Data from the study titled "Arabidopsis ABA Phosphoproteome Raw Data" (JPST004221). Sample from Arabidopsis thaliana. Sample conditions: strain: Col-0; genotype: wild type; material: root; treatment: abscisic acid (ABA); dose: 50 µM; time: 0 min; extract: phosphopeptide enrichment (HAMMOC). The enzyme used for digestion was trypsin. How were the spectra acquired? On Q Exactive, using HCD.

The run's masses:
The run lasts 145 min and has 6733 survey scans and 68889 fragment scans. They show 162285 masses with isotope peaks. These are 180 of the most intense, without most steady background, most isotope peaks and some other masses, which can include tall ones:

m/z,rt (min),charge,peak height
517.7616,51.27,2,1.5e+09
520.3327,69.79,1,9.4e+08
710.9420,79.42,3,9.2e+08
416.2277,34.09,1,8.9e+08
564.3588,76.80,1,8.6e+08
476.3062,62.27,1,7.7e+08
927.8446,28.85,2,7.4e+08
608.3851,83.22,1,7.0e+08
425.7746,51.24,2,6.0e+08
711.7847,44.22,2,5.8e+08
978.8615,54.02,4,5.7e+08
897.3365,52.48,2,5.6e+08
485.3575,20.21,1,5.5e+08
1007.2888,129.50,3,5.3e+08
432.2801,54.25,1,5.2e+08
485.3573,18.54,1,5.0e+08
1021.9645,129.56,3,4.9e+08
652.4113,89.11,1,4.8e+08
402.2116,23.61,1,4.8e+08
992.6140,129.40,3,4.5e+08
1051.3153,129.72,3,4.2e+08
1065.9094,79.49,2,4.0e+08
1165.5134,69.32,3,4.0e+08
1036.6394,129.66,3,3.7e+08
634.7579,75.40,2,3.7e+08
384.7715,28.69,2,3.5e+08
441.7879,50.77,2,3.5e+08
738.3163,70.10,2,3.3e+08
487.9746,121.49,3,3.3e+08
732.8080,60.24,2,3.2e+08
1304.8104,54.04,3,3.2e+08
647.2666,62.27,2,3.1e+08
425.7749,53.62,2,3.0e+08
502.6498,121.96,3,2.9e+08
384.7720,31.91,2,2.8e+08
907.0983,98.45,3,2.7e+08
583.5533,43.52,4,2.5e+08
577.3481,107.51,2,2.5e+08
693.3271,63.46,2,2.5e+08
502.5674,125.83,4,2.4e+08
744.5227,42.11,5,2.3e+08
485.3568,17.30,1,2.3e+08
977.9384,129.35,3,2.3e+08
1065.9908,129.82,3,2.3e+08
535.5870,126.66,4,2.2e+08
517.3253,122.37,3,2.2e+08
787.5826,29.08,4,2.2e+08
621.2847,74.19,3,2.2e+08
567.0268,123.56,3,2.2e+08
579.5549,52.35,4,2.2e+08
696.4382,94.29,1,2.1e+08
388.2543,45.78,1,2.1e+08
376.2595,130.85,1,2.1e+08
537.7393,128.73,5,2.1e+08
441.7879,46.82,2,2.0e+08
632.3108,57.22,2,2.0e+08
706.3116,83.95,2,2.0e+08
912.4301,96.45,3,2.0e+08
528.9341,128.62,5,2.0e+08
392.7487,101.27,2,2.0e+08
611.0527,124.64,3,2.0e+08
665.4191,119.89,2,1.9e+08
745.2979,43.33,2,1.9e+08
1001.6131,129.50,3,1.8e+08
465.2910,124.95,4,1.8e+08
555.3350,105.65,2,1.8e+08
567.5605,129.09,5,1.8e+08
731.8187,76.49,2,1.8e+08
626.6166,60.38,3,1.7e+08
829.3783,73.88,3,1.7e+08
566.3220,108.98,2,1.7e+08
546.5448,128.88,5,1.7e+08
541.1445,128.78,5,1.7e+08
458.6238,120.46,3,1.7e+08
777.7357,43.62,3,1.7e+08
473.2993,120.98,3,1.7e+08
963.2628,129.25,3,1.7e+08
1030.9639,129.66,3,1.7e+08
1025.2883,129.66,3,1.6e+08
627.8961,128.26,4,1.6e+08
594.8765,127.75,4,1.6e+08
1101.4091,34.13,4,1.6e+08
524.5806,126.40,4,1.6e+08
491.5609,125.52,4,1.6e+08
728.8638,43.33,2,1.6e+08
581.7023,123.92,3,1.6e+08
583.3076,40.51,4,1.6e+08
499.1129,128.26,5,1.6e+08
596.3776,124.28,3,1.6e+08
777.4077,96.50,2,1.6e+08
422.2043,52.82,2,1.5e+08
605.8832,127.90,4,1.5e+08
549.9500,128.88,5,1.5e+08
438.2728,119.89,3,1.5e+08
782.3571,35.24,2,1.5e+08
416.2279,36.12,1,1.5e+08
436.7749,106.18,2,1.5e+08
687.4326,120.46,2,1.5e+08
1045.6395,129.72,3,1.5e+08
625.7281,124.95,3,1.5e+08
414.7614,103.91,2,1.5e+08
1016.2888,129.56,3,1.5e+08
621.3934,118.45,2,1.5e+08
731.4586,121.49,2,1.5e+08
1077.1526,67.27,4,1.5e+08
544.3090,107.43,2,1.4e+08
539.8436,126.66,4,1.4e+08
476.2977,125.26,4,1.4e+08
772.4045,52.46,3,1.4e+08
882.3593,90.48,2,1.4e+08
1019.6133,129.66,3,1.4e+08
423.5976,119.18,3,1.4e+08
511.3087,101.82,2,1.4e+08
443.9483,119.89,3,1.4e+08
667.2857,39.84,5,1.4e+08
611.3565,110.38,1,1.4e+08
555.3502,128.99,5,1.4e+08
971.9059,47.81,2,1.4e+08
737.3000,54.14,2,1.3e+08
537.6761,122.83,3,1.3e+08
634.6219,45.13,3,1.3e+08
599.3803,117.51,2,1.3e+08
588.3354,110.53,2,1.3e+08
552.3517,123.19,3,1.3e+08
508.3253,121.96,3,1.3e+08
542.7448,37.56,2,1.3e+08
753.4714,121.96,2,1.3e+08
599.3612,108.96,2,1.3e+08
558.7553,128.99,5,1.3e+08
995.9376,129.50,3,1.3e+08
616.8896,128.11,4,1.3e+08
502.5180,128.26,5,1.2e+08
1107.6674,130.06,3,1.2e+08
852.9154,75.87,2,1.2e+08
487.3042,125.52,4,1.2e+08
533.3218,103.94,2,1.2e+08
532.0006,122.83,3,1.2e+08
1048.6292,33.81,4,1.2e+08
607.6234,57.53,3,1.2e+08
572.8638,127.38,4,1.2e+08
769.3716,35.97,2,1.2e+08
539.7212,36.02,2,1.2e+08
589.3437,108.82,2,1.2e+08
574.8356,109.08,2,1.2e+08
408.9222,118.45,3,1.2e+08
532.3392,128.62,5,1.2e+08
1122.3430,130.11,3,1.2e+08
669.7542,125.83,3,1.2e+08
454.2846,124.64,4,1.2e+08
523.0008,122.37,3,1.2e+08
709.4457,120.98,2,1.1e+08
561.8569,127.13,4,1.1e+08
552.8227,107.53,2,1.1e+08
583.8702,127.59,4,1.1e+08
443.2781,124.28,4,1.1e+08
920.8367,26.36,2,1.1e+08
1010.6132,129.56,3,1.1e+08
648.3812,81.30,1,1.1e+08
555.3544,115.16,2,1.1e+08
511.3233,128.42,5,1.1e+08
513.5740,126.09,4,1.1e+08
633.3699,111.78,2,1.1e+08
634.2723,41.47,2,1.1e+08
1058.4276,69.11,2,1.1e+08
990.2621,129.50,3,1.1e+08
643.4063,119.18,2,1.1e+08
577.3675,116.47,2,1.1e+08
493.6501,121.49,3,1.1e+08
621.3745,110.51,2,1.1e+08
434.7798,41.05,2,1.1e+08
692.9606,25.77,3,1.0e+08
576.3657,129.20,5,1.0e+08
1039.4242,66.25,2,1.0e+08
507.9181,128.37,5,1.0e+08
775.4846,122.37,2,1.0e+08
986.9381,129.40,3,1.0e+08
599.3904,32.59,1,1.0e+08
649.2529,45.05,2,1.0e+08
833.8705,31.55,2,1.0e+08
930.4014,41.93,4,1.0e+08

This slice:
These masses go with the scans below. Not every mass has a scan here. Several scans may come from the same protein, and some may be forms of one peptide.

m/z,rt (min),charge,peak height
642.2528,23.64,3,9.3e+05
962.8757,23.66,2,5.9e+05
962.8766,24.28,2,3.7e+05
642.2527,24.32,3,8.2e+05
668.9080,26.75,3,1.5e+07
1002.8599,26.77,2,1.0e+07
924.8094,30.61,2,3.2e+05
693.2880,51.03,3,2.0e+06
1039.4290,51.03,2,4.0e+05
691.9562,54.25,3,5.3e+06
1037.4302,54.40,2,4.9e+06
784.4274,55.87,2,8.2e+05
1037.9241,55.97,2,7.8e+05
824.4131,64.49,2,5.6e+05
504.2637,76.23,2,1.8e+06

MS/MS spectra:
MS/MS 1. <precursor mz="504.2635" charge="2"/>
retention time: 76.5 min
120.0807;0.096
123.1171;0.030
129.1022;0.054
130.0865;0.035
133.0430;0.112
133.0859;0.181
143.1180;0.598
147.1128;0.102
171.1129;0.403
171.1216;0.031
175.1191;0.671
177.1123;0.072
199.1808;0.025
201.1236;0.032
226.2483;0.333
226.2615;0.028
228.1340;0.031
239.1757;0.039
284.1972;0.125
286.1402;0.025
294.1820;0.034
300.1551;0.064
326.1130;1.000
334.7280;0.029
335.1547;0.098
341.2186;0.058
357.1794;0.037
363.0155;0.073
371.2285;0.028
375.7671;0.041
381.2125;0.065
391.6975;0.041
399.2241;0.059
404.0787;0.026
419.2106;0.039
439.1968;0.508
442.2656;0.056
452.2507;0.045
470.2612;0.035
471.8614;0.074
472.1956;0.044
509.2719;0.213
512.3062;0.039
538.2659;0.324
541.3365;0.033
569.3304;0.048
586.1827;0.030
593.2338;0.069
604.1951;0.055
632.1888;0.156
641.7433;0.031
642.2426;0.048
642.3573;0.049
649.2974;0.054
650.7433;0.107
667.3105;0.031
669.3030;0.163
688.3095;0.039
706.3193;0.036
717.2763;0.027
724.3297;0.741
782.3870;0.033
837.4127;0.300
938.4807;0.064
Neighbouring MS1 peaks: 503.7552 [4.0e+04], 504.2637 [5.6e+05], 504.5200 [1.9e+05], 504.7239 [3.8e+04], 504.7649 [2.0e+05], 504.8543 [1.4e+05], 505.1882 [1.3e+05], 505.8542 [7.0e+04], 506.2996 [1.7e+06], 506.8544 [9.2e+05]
Proposed sequence: GLIGEVIC(+47.98)R
Estimated confidence: very likely, 90%
Source protein: Nucleoside diphosphate kinase 1 (NDK1, P39207)
Peak assignments: y2 at 326.11; y6 at 724.33; y1 at 175.12; a2 at 143.12; y3 at 439.20; b2 at 171.11; y4 at 538.27; y7 at 837.41; b3 at 284.20; int IGE at 300.16; int IGEV at 399.22; b4 at 341.22; a5 at 442.27; y5-H2O at 649.30; b6 at 569.33; b5-H2O at 452.25; y7²⁺ at 419.21; y6-H2O at 706.32; b5 at 470.26; a6 at 541.34; y5 at 667.31; int GEV at 286.14

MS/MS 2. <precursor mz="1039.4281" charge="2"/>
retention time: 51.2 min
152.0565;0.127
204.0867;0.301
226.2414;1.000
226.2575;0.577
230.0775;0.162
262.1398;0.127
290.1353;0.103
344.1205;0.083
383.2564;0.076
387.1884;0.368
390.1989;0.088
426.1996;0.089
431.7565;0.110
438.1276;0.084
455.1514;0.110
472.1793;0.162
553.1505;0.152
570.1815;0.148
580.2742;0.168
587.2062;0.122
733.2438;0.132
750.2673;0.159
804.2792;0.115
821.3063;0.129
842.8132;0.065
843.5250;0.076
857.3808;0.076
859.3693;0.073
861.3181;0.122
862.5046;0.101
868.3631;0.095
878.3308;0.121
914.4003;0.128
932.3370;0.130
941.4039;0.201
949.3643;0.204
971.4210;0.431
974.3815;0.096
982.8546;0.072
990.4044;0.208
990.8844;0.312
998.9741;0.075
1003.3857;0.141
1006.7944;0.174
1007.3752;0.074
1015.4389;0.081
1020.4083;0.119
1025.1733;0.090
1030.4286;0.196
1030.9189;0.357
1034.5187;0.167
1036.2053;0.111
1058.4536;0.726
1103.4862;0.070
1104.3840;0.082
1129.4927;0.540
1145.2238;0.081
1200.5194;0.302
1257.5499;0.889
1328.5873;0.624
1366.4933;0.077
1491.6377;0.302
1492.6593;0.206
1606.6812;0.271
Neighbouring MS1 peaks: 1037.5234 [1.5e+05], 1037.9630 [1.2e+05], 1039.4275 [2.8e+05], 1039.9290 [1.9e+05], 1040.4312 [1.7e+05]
Proposed sequence: DNNQDYAGAASGGGGYW(+3.99)QDK
Estimated confidence: very likely, 90%
Source protein: Eukaryotic translation initiation factor 3 subunit C (TIF3C1, O49160)
Peak assignments: y13 at 1257.55; y10 at 1058.45; y14 at 1328.59; y11 at 1129.49; y9 at 971.42; parent-NH3²⁺ at 1030.92; y12 at 1200.52; y15 at 1491.64; y16 at 1606.68; b9 at 949.36; parent-H2O²⁺ at 1030.43; y4 at 580.27; b2 at 230.08; b4 at 472.18; b6 at 750.27; b5-NH3 at 570.18; b6-NH3 at 733.24; b9-NH3 at 932.34; b7 at 821.31; y8 at 914.40; y2 at 262.14; b5 at 587.21; b8 at 878.33; b10 at 1020.41; b7-NH3 at 804.28; b4-NH3 at 455.15; y3 at 390.20; b3 at 344.12; y7 at 857.38

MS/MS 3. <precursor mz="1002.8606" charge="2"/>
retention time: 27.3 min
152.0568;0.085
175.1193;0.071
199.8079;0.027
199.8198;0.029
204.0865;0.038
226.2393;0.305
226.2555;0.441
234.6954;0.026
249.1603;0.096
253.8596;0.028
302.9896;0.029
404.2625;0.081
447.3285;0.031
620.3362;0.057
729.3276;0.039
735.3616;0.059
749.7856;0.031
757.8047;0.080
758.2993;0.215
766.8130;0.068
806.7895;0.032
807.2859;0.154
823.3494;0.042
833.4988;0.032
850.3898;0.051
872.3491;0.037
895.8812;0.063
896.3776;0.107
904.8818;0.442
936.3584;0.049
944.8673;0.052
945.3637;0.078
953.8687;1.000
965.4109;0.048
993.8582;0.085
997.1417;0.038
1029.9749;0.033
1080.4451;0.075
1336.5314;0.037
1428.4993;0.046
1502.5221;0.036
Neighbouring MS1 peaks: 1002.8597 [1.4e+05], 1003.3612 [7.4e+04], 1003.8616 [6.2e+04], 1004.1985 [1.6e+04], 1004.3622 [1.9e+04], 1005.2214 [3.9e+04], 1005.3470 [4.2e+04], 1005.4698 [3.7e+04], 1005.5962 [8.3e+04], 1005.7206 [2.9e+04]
Proposed sequence: YLQS(+79.97)GS(+79.97)EDDDDTDTKR
Estimated confidence: very likely, 95%
Source protein: Eukaryotic translation initiation factor 3 subunit C (TIF3C1, O49160)
Peak assignments: parent-H3PO4²⁺ at 953.87; a2 at 249.16; parent-H2O²⁺ at 993.86; y3 at 404.26; y9 at 1080.45; y1 at 175.12; y6 at 735.36; y5 at 620.34; y7 at 850.39; y8 at 965.41; y15-H3PO4²⁺ at 872.35; y13-H3PO4 at 1502.52

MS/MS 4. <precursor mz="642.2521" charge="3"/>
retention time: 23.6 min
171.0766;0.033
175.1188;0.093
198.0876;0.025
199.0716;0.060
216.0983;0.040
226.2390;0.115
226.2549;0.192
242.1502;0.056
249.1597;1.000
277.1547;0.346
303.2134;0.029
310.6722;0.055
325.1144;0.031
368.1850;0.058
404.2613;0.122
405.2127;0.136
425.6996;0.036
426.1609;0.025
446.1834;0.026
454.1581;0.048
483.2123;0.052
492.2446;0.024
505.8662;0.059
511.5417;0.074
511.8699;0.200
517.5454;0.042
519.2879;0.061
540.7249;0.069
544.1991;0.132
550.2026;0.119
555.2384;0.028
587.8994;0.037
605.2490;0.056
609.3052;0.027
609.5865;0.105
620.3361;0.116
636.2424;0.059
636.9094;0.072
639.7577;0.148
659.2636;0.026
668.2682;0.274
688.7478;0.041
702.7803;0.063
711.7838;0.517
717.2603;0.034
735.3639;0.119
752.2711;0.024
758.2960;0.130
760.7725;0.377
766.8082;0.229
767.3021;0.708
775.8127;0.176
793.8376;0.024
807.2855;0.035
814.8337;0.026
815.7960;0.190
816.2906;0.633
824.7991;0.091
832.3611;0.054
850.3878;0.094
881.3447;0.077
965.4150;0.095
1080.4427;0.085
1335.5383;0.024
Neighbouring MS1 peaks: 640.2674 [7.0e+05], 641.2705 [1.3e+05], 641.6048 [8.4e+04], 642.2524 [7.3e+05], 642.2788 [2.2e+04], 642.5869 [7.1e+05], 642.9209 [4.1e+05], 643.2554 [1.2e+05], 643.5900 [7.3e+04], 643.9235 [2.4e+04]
Against scan 3, this peptide measures about 79.97 Da lighter. The peaks in common include that scan's y1, y3, y5, y6, y7, y8 and y9.
Proposed sequence: YLQSGS(+79.97)EDDDDTDTKR
Estimated confidence: near certain, 99%
Source protein: Eukaryotic translation initiation factor 3 subunit C (TIF3C1, O49160)
Peak assignments: a2 at 249.16; y14-NH3²⁺ at 816.29; y13-H3PO4²⁺ at 711.78; y13²⁺ at 760.77; b2 at 277.15; y12-H3PO4²⁺ at 668.27; y14-H2O²⁺ at 815.80; y14-H3PO4²⁺ at 775.81; y11-H3PO4²⁺ at 639.76; b3 at 405.21; y3 at 404.26; y6 at 735.36; y14³⁺ at 550.20; y5 at 620.34; y8 at 965.42; y7 at 850.39; y1 at 175.12; y14²⁺ at 824.80; y9 at 1080.44; y15²⁺ at 881.34; y9²⁺ at 540.72; y4 at 519.29; y6²⁺ at 368.19; int LQ at 242.15; y10²⁺ at 605.25; y5²⁺ at 310.67; y15-H3PO4²⁺ at 832.36; y8²⁺ at 483.21; y11²⁺ at 688.75; int QS at 216.10; y15³⁺ at 587.90; y7²⁺ at 425.70; y12²⁺ at 717.26; y2 at 303.21; int QS-H2O at 198.09; b4 at 492.24; y12-H3PO4 at 1335.54

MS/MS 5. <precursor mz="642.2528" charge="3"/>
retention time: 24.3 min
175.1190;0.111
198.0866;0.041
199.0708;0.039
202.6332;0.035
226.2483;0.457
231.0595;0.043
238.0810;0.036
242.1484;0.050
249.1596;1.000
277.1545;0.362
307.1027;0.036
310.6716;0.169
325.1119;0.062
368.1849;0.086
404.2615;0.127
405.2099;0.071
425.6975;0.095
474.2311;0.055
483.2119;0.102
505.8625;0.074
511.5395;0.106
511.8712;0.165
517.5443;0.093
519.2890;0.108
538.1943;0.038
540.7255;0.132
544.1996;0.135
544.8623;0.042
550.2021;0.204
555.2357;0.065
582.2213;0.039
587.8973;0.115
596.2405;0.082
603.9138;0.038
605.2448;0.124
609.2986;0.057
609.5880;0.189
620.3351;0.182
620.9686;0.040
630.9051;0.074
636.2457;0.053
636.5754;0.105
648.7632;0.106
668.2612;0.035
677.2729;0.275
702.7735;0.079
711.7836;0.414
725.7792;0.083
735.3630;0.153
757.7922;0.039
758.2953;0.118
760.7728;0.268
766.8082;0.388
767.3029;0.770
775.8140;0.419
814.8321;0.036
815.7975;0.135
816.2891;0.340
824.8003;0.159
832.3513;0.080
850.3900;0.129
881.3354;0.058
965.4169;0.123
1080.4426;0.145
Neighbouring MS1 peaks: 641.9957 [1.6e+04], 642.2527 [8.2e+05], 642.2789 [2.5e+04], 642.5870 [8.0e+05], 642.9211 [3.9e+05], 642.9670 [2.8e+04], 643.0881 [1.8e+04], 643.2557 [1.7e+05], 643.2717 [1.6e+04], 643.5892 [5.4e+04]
The same precursor as scan 4. A modification may sit on another residue here, which would move the fragments between the two sites. The peaks in common include that scan's y9, y9²⁺, y10²⁺, y13²⁺, y14²⁺, y14³⁺, y15²⁺ and y15³⁺.
Proposed sequence: YLQS(+79.97)GSEDDDDTDTKR
Estimated confidence: near certain, 98%
Source protein: Eukaryotic translation initiation factor 3 subunit C (TIF3C1, O49160)
Peak assignments: a2 at 249.16; y14-H3PO4²⁺ at 775.81; y13-H3PO4²⁺ at 711.78; b2 at 277.15; y14-NH3²⁺ at 816.29; y12²⁺ at 677.27; y13²⁺ at 760.77; y14³⁺ at 550.20; parent-H3PO4³⁺ at 609.59; y5 at 620.34; y5²⁺ at 310.67; y14²⁺ at 824.80; y6 at 735.36; y9 at 1080.44; y14-H2O²⁺ at 815.80; y9²⁺ at 540.73; y7 at 850.39; y3 at 404.26; y10²⁺ at 605.24; y8 at 965.42; y15³⁺ at 587.90; y1 at 175.12; y4 at 519.29; y11²⁺ at 648.76; parent-NH3³⁺ at 636.58; y8²⁺ at 483.21; y7²⁺ at 425.70; y6²⁺ at 368.18; y10-H2O²⁺ at 596.24; y15-H3PO4²⁺ at 832.35; b3 at 405.21; y15²⁺ at 881.34; b4-H3PO4 at 474.23; parent-H2O³⁺ at 636.25; int LQ at 242.15; int DD at 231.06; y3²⁺ at 202.63

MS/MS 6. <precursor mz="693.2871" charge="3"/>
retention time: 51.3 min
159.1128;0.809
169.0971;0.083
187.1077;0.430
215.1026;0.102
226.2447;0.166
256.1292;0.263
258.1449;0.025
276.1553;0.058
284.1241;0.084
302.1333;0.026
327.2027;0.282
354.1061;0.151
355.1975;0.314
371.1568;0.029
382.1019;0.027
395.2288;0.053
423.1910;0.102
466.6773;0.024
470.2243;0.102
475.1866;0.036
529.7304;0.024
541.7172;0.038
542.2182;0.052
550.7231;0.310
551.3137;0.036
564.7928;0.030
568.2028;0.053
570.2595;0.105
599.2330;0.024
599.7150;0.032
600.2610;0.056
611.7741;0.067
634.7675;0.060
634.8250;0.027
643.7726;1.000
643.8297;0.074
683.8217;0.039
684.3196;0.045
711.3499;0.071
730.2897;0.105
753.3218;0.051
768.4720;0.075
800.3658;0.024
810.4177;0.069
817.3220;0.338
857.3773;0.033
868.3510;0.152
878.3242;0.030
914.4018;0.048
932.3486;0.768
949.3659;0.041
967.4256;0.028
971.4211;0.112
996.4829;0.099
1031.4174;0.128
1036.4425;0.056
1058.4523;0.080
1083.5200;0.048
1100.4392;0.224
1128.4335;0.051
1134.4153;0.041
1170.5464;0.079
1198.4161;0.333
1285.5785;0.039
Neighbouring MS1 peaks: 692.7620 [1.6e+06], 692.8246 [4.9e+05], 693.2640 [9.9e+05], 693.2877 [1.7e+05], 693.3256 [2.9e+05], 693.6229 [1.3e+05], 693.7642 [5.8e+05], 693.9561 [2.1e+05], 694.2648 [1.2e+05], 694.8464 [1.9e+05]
Same neutral mass and time as scan 2, whose b8, b9, y7, y8, y9 and y10 are here too. So this is probably the same peptide, though this scan can't settle it alone.
Proposed sequence: not identified

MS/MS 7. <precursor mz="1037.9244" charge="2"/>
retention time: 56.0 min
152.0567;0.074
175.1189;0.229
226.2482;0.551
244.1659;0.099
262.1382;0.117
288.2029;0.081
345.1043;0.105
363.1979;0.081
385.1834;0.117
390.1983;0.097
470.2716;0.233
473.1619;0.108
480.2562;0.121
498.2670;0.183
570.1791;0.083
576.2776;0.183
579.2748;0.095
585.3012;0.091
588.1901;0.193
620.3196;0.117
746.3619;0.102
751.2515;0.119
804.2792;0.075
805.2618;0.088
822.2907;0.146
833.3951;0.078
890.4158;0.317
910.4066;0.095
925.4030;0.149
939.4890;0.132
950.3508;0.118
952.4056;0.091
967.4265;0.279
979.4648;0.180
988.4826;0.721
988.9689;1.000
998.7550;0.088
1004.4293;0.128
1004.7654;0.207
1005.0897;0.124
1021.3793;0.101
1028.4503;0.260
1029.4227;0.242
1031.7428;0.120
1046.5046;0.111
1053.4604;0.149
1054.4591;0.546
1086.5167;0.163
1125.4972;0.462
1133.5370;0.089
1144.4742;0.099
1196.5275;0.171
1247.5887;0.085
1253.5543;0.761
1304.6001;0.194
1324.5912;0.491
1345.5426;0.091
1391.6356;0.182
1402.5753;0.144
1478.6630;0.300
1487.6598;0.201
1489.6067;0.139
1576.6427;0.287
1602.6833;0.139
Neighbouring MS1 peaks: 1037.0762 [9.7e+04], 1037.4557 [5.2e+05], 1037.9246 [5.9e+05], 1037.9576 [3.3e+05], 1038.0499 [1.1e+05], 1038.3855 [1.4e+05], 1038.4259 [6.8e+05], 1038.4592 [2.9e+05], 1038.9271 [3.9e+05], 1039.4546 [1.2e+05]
Proposed sequence: DN(+0.98)NQDYAGAASGGGGYWQDK
Estimated confidence: likely, 70%
Also possible: DNN(+0.98)QDYAGAASGGGGYWQDK (long shot, 30%)
Source protein: Eukaryotic translation initiation factor 3 subunit C (TIF3C1, O49160)
Peak assignments, assuming the first: y13 at 1253.55; y10 at 1054.46; y14 at 1324.59; y11 at 1125.50; y9 at 967.43; y15 at 1487.66; b5 at 588.19; y4 at 576.28; y12 at 1196.53; b7 at 822.29; y16 at 1602.68; b6 at 751.25; b9 at 950.35; y2 at 262.14; b4 at 473.16; b3 at 345.10; b10 at 1021.38; y3 at 390.20; y8 at 910.41; b7-NH3 at 805.26; b5-H2O at 570.18; b7-H2O at 804.28

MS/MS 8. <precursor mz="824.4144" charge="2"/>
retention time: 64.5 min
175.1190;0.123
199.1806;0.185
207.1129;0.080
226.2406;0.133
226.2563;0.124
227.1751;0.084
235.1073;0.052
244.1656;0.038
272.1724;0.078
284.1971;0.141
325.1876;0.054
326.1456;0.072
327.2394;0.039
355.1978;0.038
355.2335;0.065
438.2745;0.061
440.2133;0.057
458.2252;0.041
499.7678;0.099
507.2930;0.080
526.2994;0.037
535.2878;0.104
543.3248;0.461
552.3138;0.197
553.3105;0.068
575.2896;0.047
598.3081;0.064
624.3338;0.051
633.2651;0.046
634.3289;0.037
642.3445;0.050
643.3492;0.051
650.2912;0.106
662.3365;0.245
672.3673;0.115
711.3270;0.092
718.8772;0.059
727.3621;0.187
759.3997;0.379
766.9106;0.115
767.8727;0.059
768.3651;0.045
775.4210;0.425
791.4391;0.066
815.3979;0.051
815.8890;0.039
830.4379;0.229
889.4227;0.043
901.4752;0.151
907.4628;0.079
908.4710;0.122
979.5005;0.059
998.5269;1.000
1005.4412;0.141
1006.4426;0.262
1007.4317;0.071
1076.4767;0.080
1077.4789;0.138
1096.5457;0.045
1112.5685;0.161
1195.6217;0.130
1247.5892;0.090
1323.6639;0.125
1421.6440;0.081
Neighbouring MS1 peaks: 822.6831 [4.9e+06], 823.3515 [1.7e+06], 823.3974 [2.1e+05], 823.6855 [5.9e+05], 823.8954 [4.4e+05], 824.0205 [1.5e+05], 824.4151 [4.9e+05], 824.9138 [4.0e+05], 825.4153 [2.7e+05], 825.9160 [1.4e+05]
Proposed sequence: IIGAT(+79.97)NPAASEPGTIR
Estimated confidence: very likely, 90%
Source protein: Nucleoside diphosphate kinase 1 (NDK1, P39207)
Peak assignments: y10 at 998.53; y5 at 543.32; parent-H3PO4²⁺ at 775.42; y7 at 759.40; y14-H3PO4²⁺ at 662.34; y8 at 830.44; b6-H3PO4 at 552.31; a2 at 199.18; y11 at 1112.57; y9 at 901.48; b3 at 284.20; y14-H3PO4 at 1323.66; y1 at 175.12; y6 at 672.37; b6 at 650.29; y10²⁺ at 499.77; y14²⁺ at 711.33; b2 at 227.18; y14 at 1421.64; b9-H3PO4 at 791.44; b4 at 355.23; y12-H3PO4²⁺ at 598.31; b5-H3PO4 at 438.27; y15²⁺ at 767.87; y15-H3PO4²⁺ at 718.88; parent-H2O²⁺ at 815.40; b6-NH3 at 633.27; b9 at 889.42; parent-NH3²⁺ at 815.89; a4 at 327.24; y5-NH3 at 526.30

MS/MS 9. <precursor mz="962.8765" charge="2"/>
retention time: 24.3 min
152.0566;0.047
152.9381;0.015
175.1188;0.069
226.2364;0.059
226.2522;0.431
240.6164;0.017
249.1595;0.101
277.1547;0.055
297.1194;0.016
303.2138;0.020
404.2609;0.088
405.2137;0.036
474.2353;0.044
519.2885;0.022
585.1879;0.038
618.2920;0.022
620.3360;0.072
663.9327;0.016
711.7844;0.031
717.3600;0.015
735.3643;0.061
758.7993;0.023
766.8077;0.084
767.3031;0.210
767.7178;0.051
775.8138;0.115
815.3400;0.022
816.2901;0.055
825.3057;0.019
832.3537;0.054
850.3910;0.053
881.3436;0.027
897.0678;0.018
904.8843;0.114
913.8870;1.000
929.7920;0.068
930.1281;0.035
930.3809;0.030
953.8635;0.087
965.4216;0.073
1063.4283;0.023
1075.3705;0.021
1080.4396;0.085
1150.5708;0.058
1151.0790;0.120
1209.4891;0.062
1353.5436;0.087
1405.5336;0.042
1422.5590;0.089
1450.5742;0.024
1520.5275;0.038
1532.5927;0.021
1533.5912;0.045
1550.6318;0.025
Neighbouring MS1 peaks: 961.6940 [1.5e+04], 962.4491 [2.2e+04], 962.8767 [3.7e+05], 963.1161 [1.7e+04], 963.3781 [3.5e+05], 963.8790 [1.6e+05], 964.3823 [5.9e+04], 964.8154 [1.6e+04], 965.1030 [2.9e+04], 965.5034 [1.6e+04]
The same neutral mass as scan 5, at another charge and at about the same time. Recurring here: that scan's y3, y4, y5, y6, y7, y8, y9 and y15²⁺.
Proposed sequence: YLQS(+79.97)GSEDDDDTDTKR
Estimated confidence: very likely, 95%
Source protein: Eukaryotic translation initiation factor 3 subunit C (TIF3C1, O49160)
Peak assignments: parent-H3PO4²⁺ at 913.89; y14-H3PO4²⁺ at 775.81; a2 at 249.16; y13-H3PO4 at 1422.56; y3 at 404.26; y12 at 1353.54; parent-H2O²⁺ at 953.86; y9 at 1080.44; y8 at 965.42; y5 at 620.34; y1 at 175.12; y10 at 1209.49; y6 at 735.36; y14-NH3²⁺ at 816.29; b2 at 277.15; y15-H3PO4²⁺ at 832.35; y7 at 850.39; b4-H3PO4 at 474.24; y13 at 1520.53; b3 at 405.21; y13-H3PO4²⁺ at 711.78; y15²⁺ at 881.34; y14-H3PO4 at 1550.63; y4 at 519.29; b6-H3PO4 at 618.29; b9 at 1075.37; y2 at 303.21; y6-H2O at 717.36

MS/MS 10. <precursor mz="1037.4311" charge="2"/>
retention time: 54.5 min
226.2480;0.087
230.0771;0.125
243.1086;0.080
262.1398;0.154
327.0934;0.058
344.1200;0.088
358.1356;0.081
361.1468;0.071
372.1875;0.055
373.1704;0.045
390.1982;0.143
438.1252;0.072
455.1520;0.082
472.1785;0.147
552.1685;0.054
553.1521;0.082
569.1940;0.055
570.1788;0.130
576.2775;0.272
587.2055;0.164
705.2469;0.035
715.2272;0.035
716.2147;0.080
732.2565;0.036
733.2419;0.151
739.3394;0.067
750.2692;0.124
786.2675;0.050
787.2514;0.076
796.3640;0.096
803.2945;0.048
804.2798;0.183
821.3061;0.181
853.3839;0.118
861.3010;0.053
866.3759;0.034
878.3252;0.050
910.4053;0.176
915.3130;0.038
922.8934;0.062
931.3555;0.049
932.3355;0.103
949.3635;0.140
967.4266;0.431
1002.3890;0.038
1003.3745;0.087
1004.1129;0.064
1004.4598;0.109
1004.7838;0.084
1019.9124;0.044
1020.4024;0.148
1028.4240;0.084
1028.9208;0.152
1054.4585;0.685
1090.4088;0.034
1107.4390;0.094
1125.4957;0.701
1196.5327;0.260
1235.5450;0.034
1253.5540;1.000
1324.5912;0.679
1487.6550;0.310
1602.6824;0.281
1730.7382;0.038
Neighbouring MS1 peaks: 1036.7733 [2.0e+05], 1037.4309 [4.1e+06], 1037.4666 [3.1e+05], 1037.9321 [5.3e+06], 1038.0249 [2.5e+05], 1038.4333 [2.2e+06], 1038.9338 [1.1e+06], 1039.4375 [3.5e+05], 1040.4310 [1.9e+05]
Relative to scan 2, the neutral mass is about 3.99 Da lighter. The peaks in common include that scan's b5, b6, b7, b8, b9, b10, y2 and y3. Shifted by that mass: scan 2's y4 to 576.28, y7 to 853.38, y8 to 910.41, y9 to 967.43, y10 to 1054.46.
Proposed sequence: DNNQDYAGAASGGGGYWQDK
Estimated confidence: near certain, 99%
Source protein: Eukaryotic translation initiation factor 3 subunit C (TIF3C1, O49160)
Peak assignments: y13 at 1253.55; y11 at 1125.50; y10 at 1054.46; y14 at 1324.59; y9 at 967.43; y15 at 1487.66; y16 at 1602.68; y4 at 576.28; y12 at 1196.53; b7-NH3 at 804.28; b7 at 821.31; y8 at 910.41; b5 at 587.21; y2 at 262.14; parent-NH3²⁺ at 1028.92; b6-NH3 at 733.24; b10 at 1020.40; b4 at 472.18; y3 at 390.20; b9 at 949.36; b5-NH3 at 570.18; b2 at 230.08; b6 at 750.27; y7 at 853.38; b9-NH3 at 932.34; y6 at 796.36; b11 at 1107.44; b3 at 344.12; b10-NH3 at 1003.37; parent-H2O²⁺ at 1028.42; b4-NH3 at 455.15; int NQD at 358.14; int NQ at 243.11; y5 at 739.34; y18²⁺ at 922.89; b3-NH3 at 327.09; y3-H2O at 372.19; b5-H2O at 569.19; b8-NH3 at 861.30; b8 at 878.33; b9-H2O at 931.36; b7-H2O at 803.29; y3-NH3 at 373.17; b10-H2O at 1002.39; y17 at 1730.74; b6-H2O at 732.26; b11-NH3 at 1090.41; y13-H2O at 1235.55

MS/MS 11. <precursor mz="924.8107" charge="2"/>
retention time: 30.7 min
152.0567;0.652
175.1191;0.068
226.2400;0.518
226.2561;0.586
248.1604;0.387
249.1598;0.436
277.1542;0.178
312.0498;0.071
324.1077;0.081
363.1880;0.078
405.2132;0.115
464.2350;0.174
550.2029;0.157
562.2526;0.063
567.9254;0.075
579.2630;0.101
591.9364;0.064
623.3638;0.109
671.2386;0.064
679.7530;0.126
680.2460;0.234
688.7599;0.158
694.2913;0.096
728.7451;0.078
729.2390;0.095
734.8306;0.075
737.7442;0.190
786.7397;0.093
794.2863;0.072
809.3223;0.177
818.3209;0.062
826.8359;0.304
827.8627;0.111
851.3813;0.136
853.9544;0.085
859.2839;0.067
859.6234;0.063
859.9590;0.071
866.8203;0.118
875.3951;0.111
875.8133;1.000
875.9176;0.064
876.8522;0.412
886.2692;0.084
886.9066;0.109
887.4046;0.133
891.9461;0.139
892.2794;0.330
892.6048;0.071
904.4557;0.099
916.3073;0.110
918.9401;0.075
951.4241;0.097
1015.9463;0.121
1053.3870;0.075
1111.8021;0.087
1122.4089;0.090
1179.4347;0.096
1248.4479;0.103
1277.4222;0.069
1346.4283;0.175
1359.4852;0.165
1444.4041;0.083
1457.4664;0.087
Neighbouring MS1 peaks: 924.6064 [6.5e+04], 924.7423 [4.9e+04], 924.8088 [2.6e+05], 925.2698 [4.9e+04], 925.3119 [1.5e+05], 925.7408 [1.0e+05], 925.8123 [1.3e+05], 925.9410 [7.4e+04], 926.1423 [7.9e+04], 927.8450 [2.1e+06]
Relative to scan 4, the neutral mass is about 76.13 Da lighter. Shared peaks include scan 4's b2 and b3. Moved by the same mass, divided by the ion's charge: scan 4's y14²⁺ to 786.74 (y13²⁺ here).
Proposed sequence: YLQS(+79.97)GS(+79.97)EDDDDTDTK
Estimated confidence: near certain, 99%
Source protein: Eukaryotic translation initiation factor 3 subunit C (TIF3C1, O49160)
Peak assignments: parent-H3PO4²⁺ at 875.81; a2 at 249.16; y2 at 248.16; y13-H3PO4²⁺ at 737.74; b2 at 277.15; y7 at 809.32; y12-H3PO4 at 1346.43; y4 at 464.24; b3 at 405.21; parent-NH3²⁺ at 916.31; y5 at 579.26; y11-H3PO4 at 1179.43; y6 at 694.29; y13²⁺ at 786.74; y10-H3PO4 at 1122.41; y12 at 1444.40; y3 at 363.19; y9 at 1053.39; y14-H3PO4²⁺ at 794.29; y11 at 1277.42

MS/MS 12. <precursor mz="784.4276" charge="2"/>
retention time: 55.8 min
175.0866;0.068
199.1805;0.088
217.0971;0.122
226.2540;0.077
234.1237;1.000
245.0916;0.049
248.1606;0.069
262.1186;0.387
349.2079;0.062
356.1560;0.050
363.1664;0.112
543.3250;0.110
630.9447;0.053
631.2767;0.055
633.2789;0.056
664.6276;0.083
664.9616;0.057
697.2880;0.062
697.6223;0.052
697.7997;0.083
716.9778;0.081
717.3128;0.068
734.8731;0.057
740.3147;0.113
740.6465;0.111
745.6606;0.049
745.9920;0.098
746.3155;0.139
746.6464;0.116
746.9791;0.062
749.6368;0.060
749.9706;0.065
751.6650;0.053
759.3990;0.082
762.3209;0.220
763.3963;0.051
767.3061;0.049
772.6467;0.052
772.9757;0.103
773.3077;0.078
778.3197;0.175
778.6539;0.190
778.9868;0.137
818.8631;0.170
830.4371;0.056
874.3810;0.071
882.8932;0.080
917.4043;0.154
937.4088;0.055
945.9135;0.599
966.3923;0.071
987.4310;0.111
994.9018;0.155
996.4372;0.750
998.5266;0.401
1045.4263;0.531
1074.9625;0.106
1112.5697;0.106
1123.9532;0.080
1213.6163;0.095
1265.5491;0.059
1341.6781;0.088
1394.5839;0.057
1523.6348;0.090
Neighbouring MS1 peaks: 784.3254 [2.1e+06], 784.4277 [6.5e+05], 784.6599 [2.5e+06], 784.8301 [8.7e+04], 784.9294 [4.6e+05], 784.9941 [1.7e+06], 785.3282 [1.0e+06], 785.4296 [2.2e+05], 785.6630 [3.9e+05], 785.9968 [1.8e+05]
Against scan 8, the neutral mass is about 79.97 Da lighter. Shared peaks include that scan's y5, y7, y8, y10 and y11. Shifted by that mass: that scan's y14 to 1341.68.
Proposed sequence: IIGATNPAASEPGTIR
Estimated confidence: very likely, 90%
Source protein: Nucleoside diphosphate kinase 1 (NDK1, P39207)
Peak assignments: y10 at 998.53; y5 at 543.33; y11 at 1112.57; y12 at 1213.62; y14 at 1341.68; a2 at 199.18; y7 at 759.40; y8 at 830.44

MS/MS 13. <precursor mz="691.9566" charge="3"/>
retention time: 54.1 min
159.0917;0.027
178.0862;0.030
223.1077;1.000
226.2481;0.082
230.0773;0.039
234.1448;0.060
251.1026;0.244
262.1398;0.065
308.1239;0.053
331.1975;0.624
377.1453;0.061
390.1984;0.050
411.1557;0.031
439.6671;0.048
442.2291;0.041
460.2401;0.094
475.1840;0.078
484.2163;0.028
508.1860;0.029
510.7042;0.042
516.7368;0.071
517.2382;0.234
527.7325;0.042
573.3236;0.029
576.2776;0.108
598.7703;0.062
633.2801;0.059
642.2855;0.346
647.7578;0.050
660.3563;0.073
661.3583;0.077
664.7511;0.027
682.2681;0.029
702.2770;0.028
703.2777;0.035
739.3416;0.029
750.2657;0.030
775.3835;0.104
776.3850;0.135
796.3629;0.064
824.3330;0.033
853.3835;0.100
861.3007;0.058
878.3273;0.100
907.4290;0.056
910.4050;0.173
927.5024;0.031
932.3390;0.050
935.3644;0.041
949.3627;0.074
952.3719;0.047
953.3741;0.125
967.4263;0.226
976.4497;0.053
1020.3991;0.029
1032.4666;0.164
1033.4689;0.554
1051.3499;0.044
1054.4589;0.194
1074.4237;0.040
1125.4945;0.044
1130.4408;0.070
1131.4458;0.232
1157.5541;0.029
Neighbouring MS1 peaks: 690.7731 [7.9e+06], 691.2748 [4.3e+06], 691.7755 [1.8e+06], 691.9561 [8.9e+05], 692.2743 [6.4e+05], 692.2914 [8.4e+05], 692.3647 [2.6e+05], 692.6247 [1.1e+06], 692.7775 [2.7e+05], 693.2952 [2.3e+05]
The same neutral mass as scan 10, in a different charge state and at about the same time. The peaks in common include scan 10's y4, y5, y6, y7, y8, y9, y10 and y11.
Proposed sequence: DNNQDYAGAASGGGGYWQDK
Estimated confidence: near certain, 99%
Source protein: Eukaryotic translation initiation factor 3 subunit C (TIF3C1, O49160)
Peak assignments: y9 at 967.43; y10 at 1054.46; y8 at 910.41; y4 at 576.28; y7 at 853.38; b8 at 878.33; b9 at 949.36; y2 at 262.14; y6 at 796.36; y12²⁺ at 598.77; b8-NH3 at 861.30; b9-NH3 at 932.34; y3 at 390.20; y11 at 1125.49; y10²⁺ at 527.73; b2 at 230.08; b6 at 750.27; b10 at 1020.40; y5 at 739.34; y9²⁺ at 484.22; imm W at 159.09

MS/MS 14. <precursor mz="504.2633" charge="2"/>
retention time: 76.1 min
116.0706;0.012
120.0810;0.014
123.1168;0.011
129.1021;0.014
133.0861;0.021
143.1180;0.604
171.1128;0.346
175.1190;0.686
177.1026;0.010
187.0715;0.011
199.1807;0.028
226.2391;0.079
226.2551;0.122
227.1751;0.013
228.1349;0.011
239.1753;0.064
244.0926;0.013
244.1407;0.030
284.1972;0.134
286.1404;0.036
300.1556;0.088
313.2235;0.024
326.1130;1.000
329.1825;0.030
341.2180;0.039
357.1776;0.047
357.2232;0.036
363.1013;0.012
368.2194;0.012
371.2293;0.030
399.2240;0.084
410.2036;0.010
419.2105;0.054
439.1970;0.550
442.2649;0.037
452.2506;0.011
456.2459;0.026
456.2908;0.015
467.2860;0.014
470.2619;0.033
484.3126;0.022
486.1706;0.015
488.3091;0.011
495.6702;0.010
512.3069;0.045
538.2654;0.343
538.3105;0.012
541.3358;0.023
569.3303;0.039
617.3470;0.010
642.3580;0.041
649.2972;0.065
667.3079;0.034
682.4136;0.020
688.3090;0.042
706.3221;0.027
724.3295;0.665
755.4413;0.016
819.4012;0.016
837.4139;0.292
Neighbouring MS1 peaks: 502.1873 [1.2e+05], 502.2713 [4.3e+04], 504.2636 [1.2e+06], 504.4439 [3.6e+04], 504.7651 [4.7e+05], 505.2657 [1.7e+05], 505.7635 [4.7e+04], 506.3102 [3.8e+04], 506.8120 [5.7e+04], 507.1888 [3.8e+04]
The same precursor as scan 1 and at about the same time. The peaks in common include that scan's y1, y2, y3, y4, y5, y6, y7 and y7²⁺.
Proposed sequence: GLIGEVIC(+47.98)R
Estimated confidence: very likely, 90%
Source protein: Nucleoside diphosphate kinase 1 (NDK1, P39207)
Peak assignments: y2 at 326.11; y1 at 175.12; y6 at 724.33; a2 at 143.12; y3 at 439.20; b2 at 171.11; y4 at 538.27; y7 at 837.41; b3 at 284.20; int IGE at 300.16; int IGEV at 399.22; y5-H2O at 649.30; y7²⁺ at 419.21; b4 at 341.22; b6 at 569.33; a5 at 442.26; int GEV at 286.14; y5 at 667.31; b5 at 470.26; int LI-CO at 199.18; y6-H2O at 706.32; a4 at 313.22; a6 at 541.34; b7 at 682.41; y7-H2O at 819.40; int LI at 227.18; b5-H2O at 452.25; int GE at 187.07; y7-H2O²⁺ at 410.20

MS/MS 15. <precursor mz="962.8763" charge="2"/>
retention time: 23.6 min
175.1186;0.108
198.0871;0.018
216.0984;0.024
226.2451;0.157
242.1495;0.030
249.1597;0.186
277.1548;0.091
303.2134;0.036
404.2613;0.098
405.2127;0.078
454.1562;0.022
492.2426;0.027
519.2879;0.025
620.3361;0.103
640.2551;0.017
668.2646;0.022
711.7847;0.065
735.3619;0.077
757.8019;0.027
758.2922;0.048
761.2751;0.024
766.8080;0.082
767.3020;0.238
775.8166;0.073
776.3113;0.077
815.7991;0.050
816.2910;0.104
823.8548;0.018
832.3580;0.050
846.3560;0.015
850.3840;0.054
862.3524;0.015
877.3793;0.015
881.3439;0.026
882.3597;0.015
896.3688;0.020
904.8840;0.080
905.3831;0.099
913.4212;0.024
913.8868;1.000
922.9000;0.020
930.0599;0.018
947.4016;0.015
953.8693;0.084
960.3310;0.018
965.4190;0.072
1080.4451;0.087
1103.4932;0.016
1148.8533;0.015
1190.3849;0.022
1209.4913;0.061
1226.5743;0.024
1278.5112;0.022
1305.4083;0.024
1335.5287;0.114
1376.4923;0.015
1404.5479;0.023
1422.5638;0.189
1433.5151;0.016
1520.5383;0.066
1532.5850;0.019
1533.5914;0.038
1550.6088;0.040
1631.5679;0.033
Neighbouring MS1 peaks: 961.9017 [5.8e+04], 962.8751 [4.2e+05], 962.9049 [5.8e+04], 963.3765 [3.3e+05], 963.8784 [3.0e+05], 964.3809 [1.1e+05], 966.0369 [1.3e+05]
The same precursor as scan 9. A modification may sit on another residue here, which would move the fragments between the two sites. Recurring here: that scan's y5, y6, y7, y8, y9, y10, y13 and y15²⁺.
Proposed sequence: YLQSGS(+79.97)EDDDDTDTKR
Estimated confidence: near certain, 99%
Source protein: Eukaryotic translation initiation factor 3 subunit C (TIF3C1, O49160)
Peak assignments: parent-H3PO4²⁺ at 913.89; y13-H3PO4 at 1422.56; a2 at 249.16; y12-H3PO4 at 1335.53; y1 at 175.12; y14-NH3²⁺ at 816.29; y5 at 620.34; y3 at 404.26; b2 at 277.15; y9 at 1080.45; parent-H2O²⁺ at 953.87; b3 at 405.21; y14-H3PO4²⁺ M+1 at 776.31; y6 at 735.36; y14-H3PO4²⁺ at 775.82; y8 at 965.42; y13 at 1520.54; y13-H3PO4²⁺ at 711.78; y10 at 1209.49; y7 at 850.38; y14-H2O²⁺ at 815.80; y15-H3PO4²⁺ at 832.36; y14-H3PO4 at 1550.61; y2 at 303.21; y14-NH3 at 1631.57; int LQ at 242.15; b4 at 492.24; y15²⁺ at 881.34; y4 at 519.29; b11 at 1305.41; int QS at 216.10; y11-H3PO4 at 1278.51; y12-H3PO4²⁺ at 668.26; b10 at 1190.38; b8 at 960.33; int QS-H2O at 198.09; y12 at 1433.52; y11 at 1376.49; y8-H2O at 947.40; b8-H3PO4 at 862.35

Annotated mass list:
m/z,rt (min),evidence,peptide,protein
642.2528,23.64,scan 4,YLQSGS(+79.97)EDDDDTDTKR,TIF3C1
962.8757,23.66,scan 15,YLQSGS(+79.97)EDDDDTDTKR,TIF3C1
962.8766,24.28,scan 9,YLQS(+79.97)GSEDDDDTDTKR,TIF3C1
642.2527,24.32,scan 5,YLQS(+79.97)GSEDDDDTDTKR,TIF3C1
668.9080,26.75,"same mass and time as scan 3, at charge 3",YLQS(+79.97)GS(+79.97)EDDDDTDTKR,TIF3C1
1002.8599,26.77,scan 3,YLQS(+79.97)GS(+79.97)EDDDDTDTKR,TIF3C1
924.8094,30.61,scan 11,YLQS(+79.97)GS(+79.97)EDDDDTDTK,TIF3C1
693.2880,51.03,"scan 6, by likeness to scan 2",DNNQDYAGAASGGGGYW(+3.99)QDK,TIF3C1
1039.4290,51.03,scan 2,DNNQDYAGAASGGGGYW(+3.99)QDK,TIF3C1
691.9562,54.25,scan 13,DNNQDYAGAASGGGGYWQDK,TIF3C1
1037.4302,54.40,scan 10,DNNQDYAGAASGGGGYWQDK,TIF3C1
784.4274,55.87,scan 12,IIGATNPAASEPGTIR,NDK1
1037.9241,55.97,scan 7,DN(+0.98)NQDYAGAASGGGGYWQDK (site uncertain),TIF3C1
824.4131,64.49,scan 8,IIGAT(+79.97)NPAASEPGTIR,NDK1
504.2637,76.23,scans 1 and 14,GLIGEVIC(+47.98)R,NDK1

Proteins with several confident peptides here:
- Scans 1, 8, 12 and 14: 2 peptides of Nucleoside diphosphate kinase 1 (NDK1, P39207). These scans cover residues 16-24 and 87-102 of its 149 residues.
- Scans 2, 3, 4, 5, 7, 9, 10, 11, 13 and 15: 3 peptides of Eukaryotic translation initiation factor 3 subunit C (TIF3C1, O49160). These scans cover residues 35-50 and 818-837 of its 900 residues.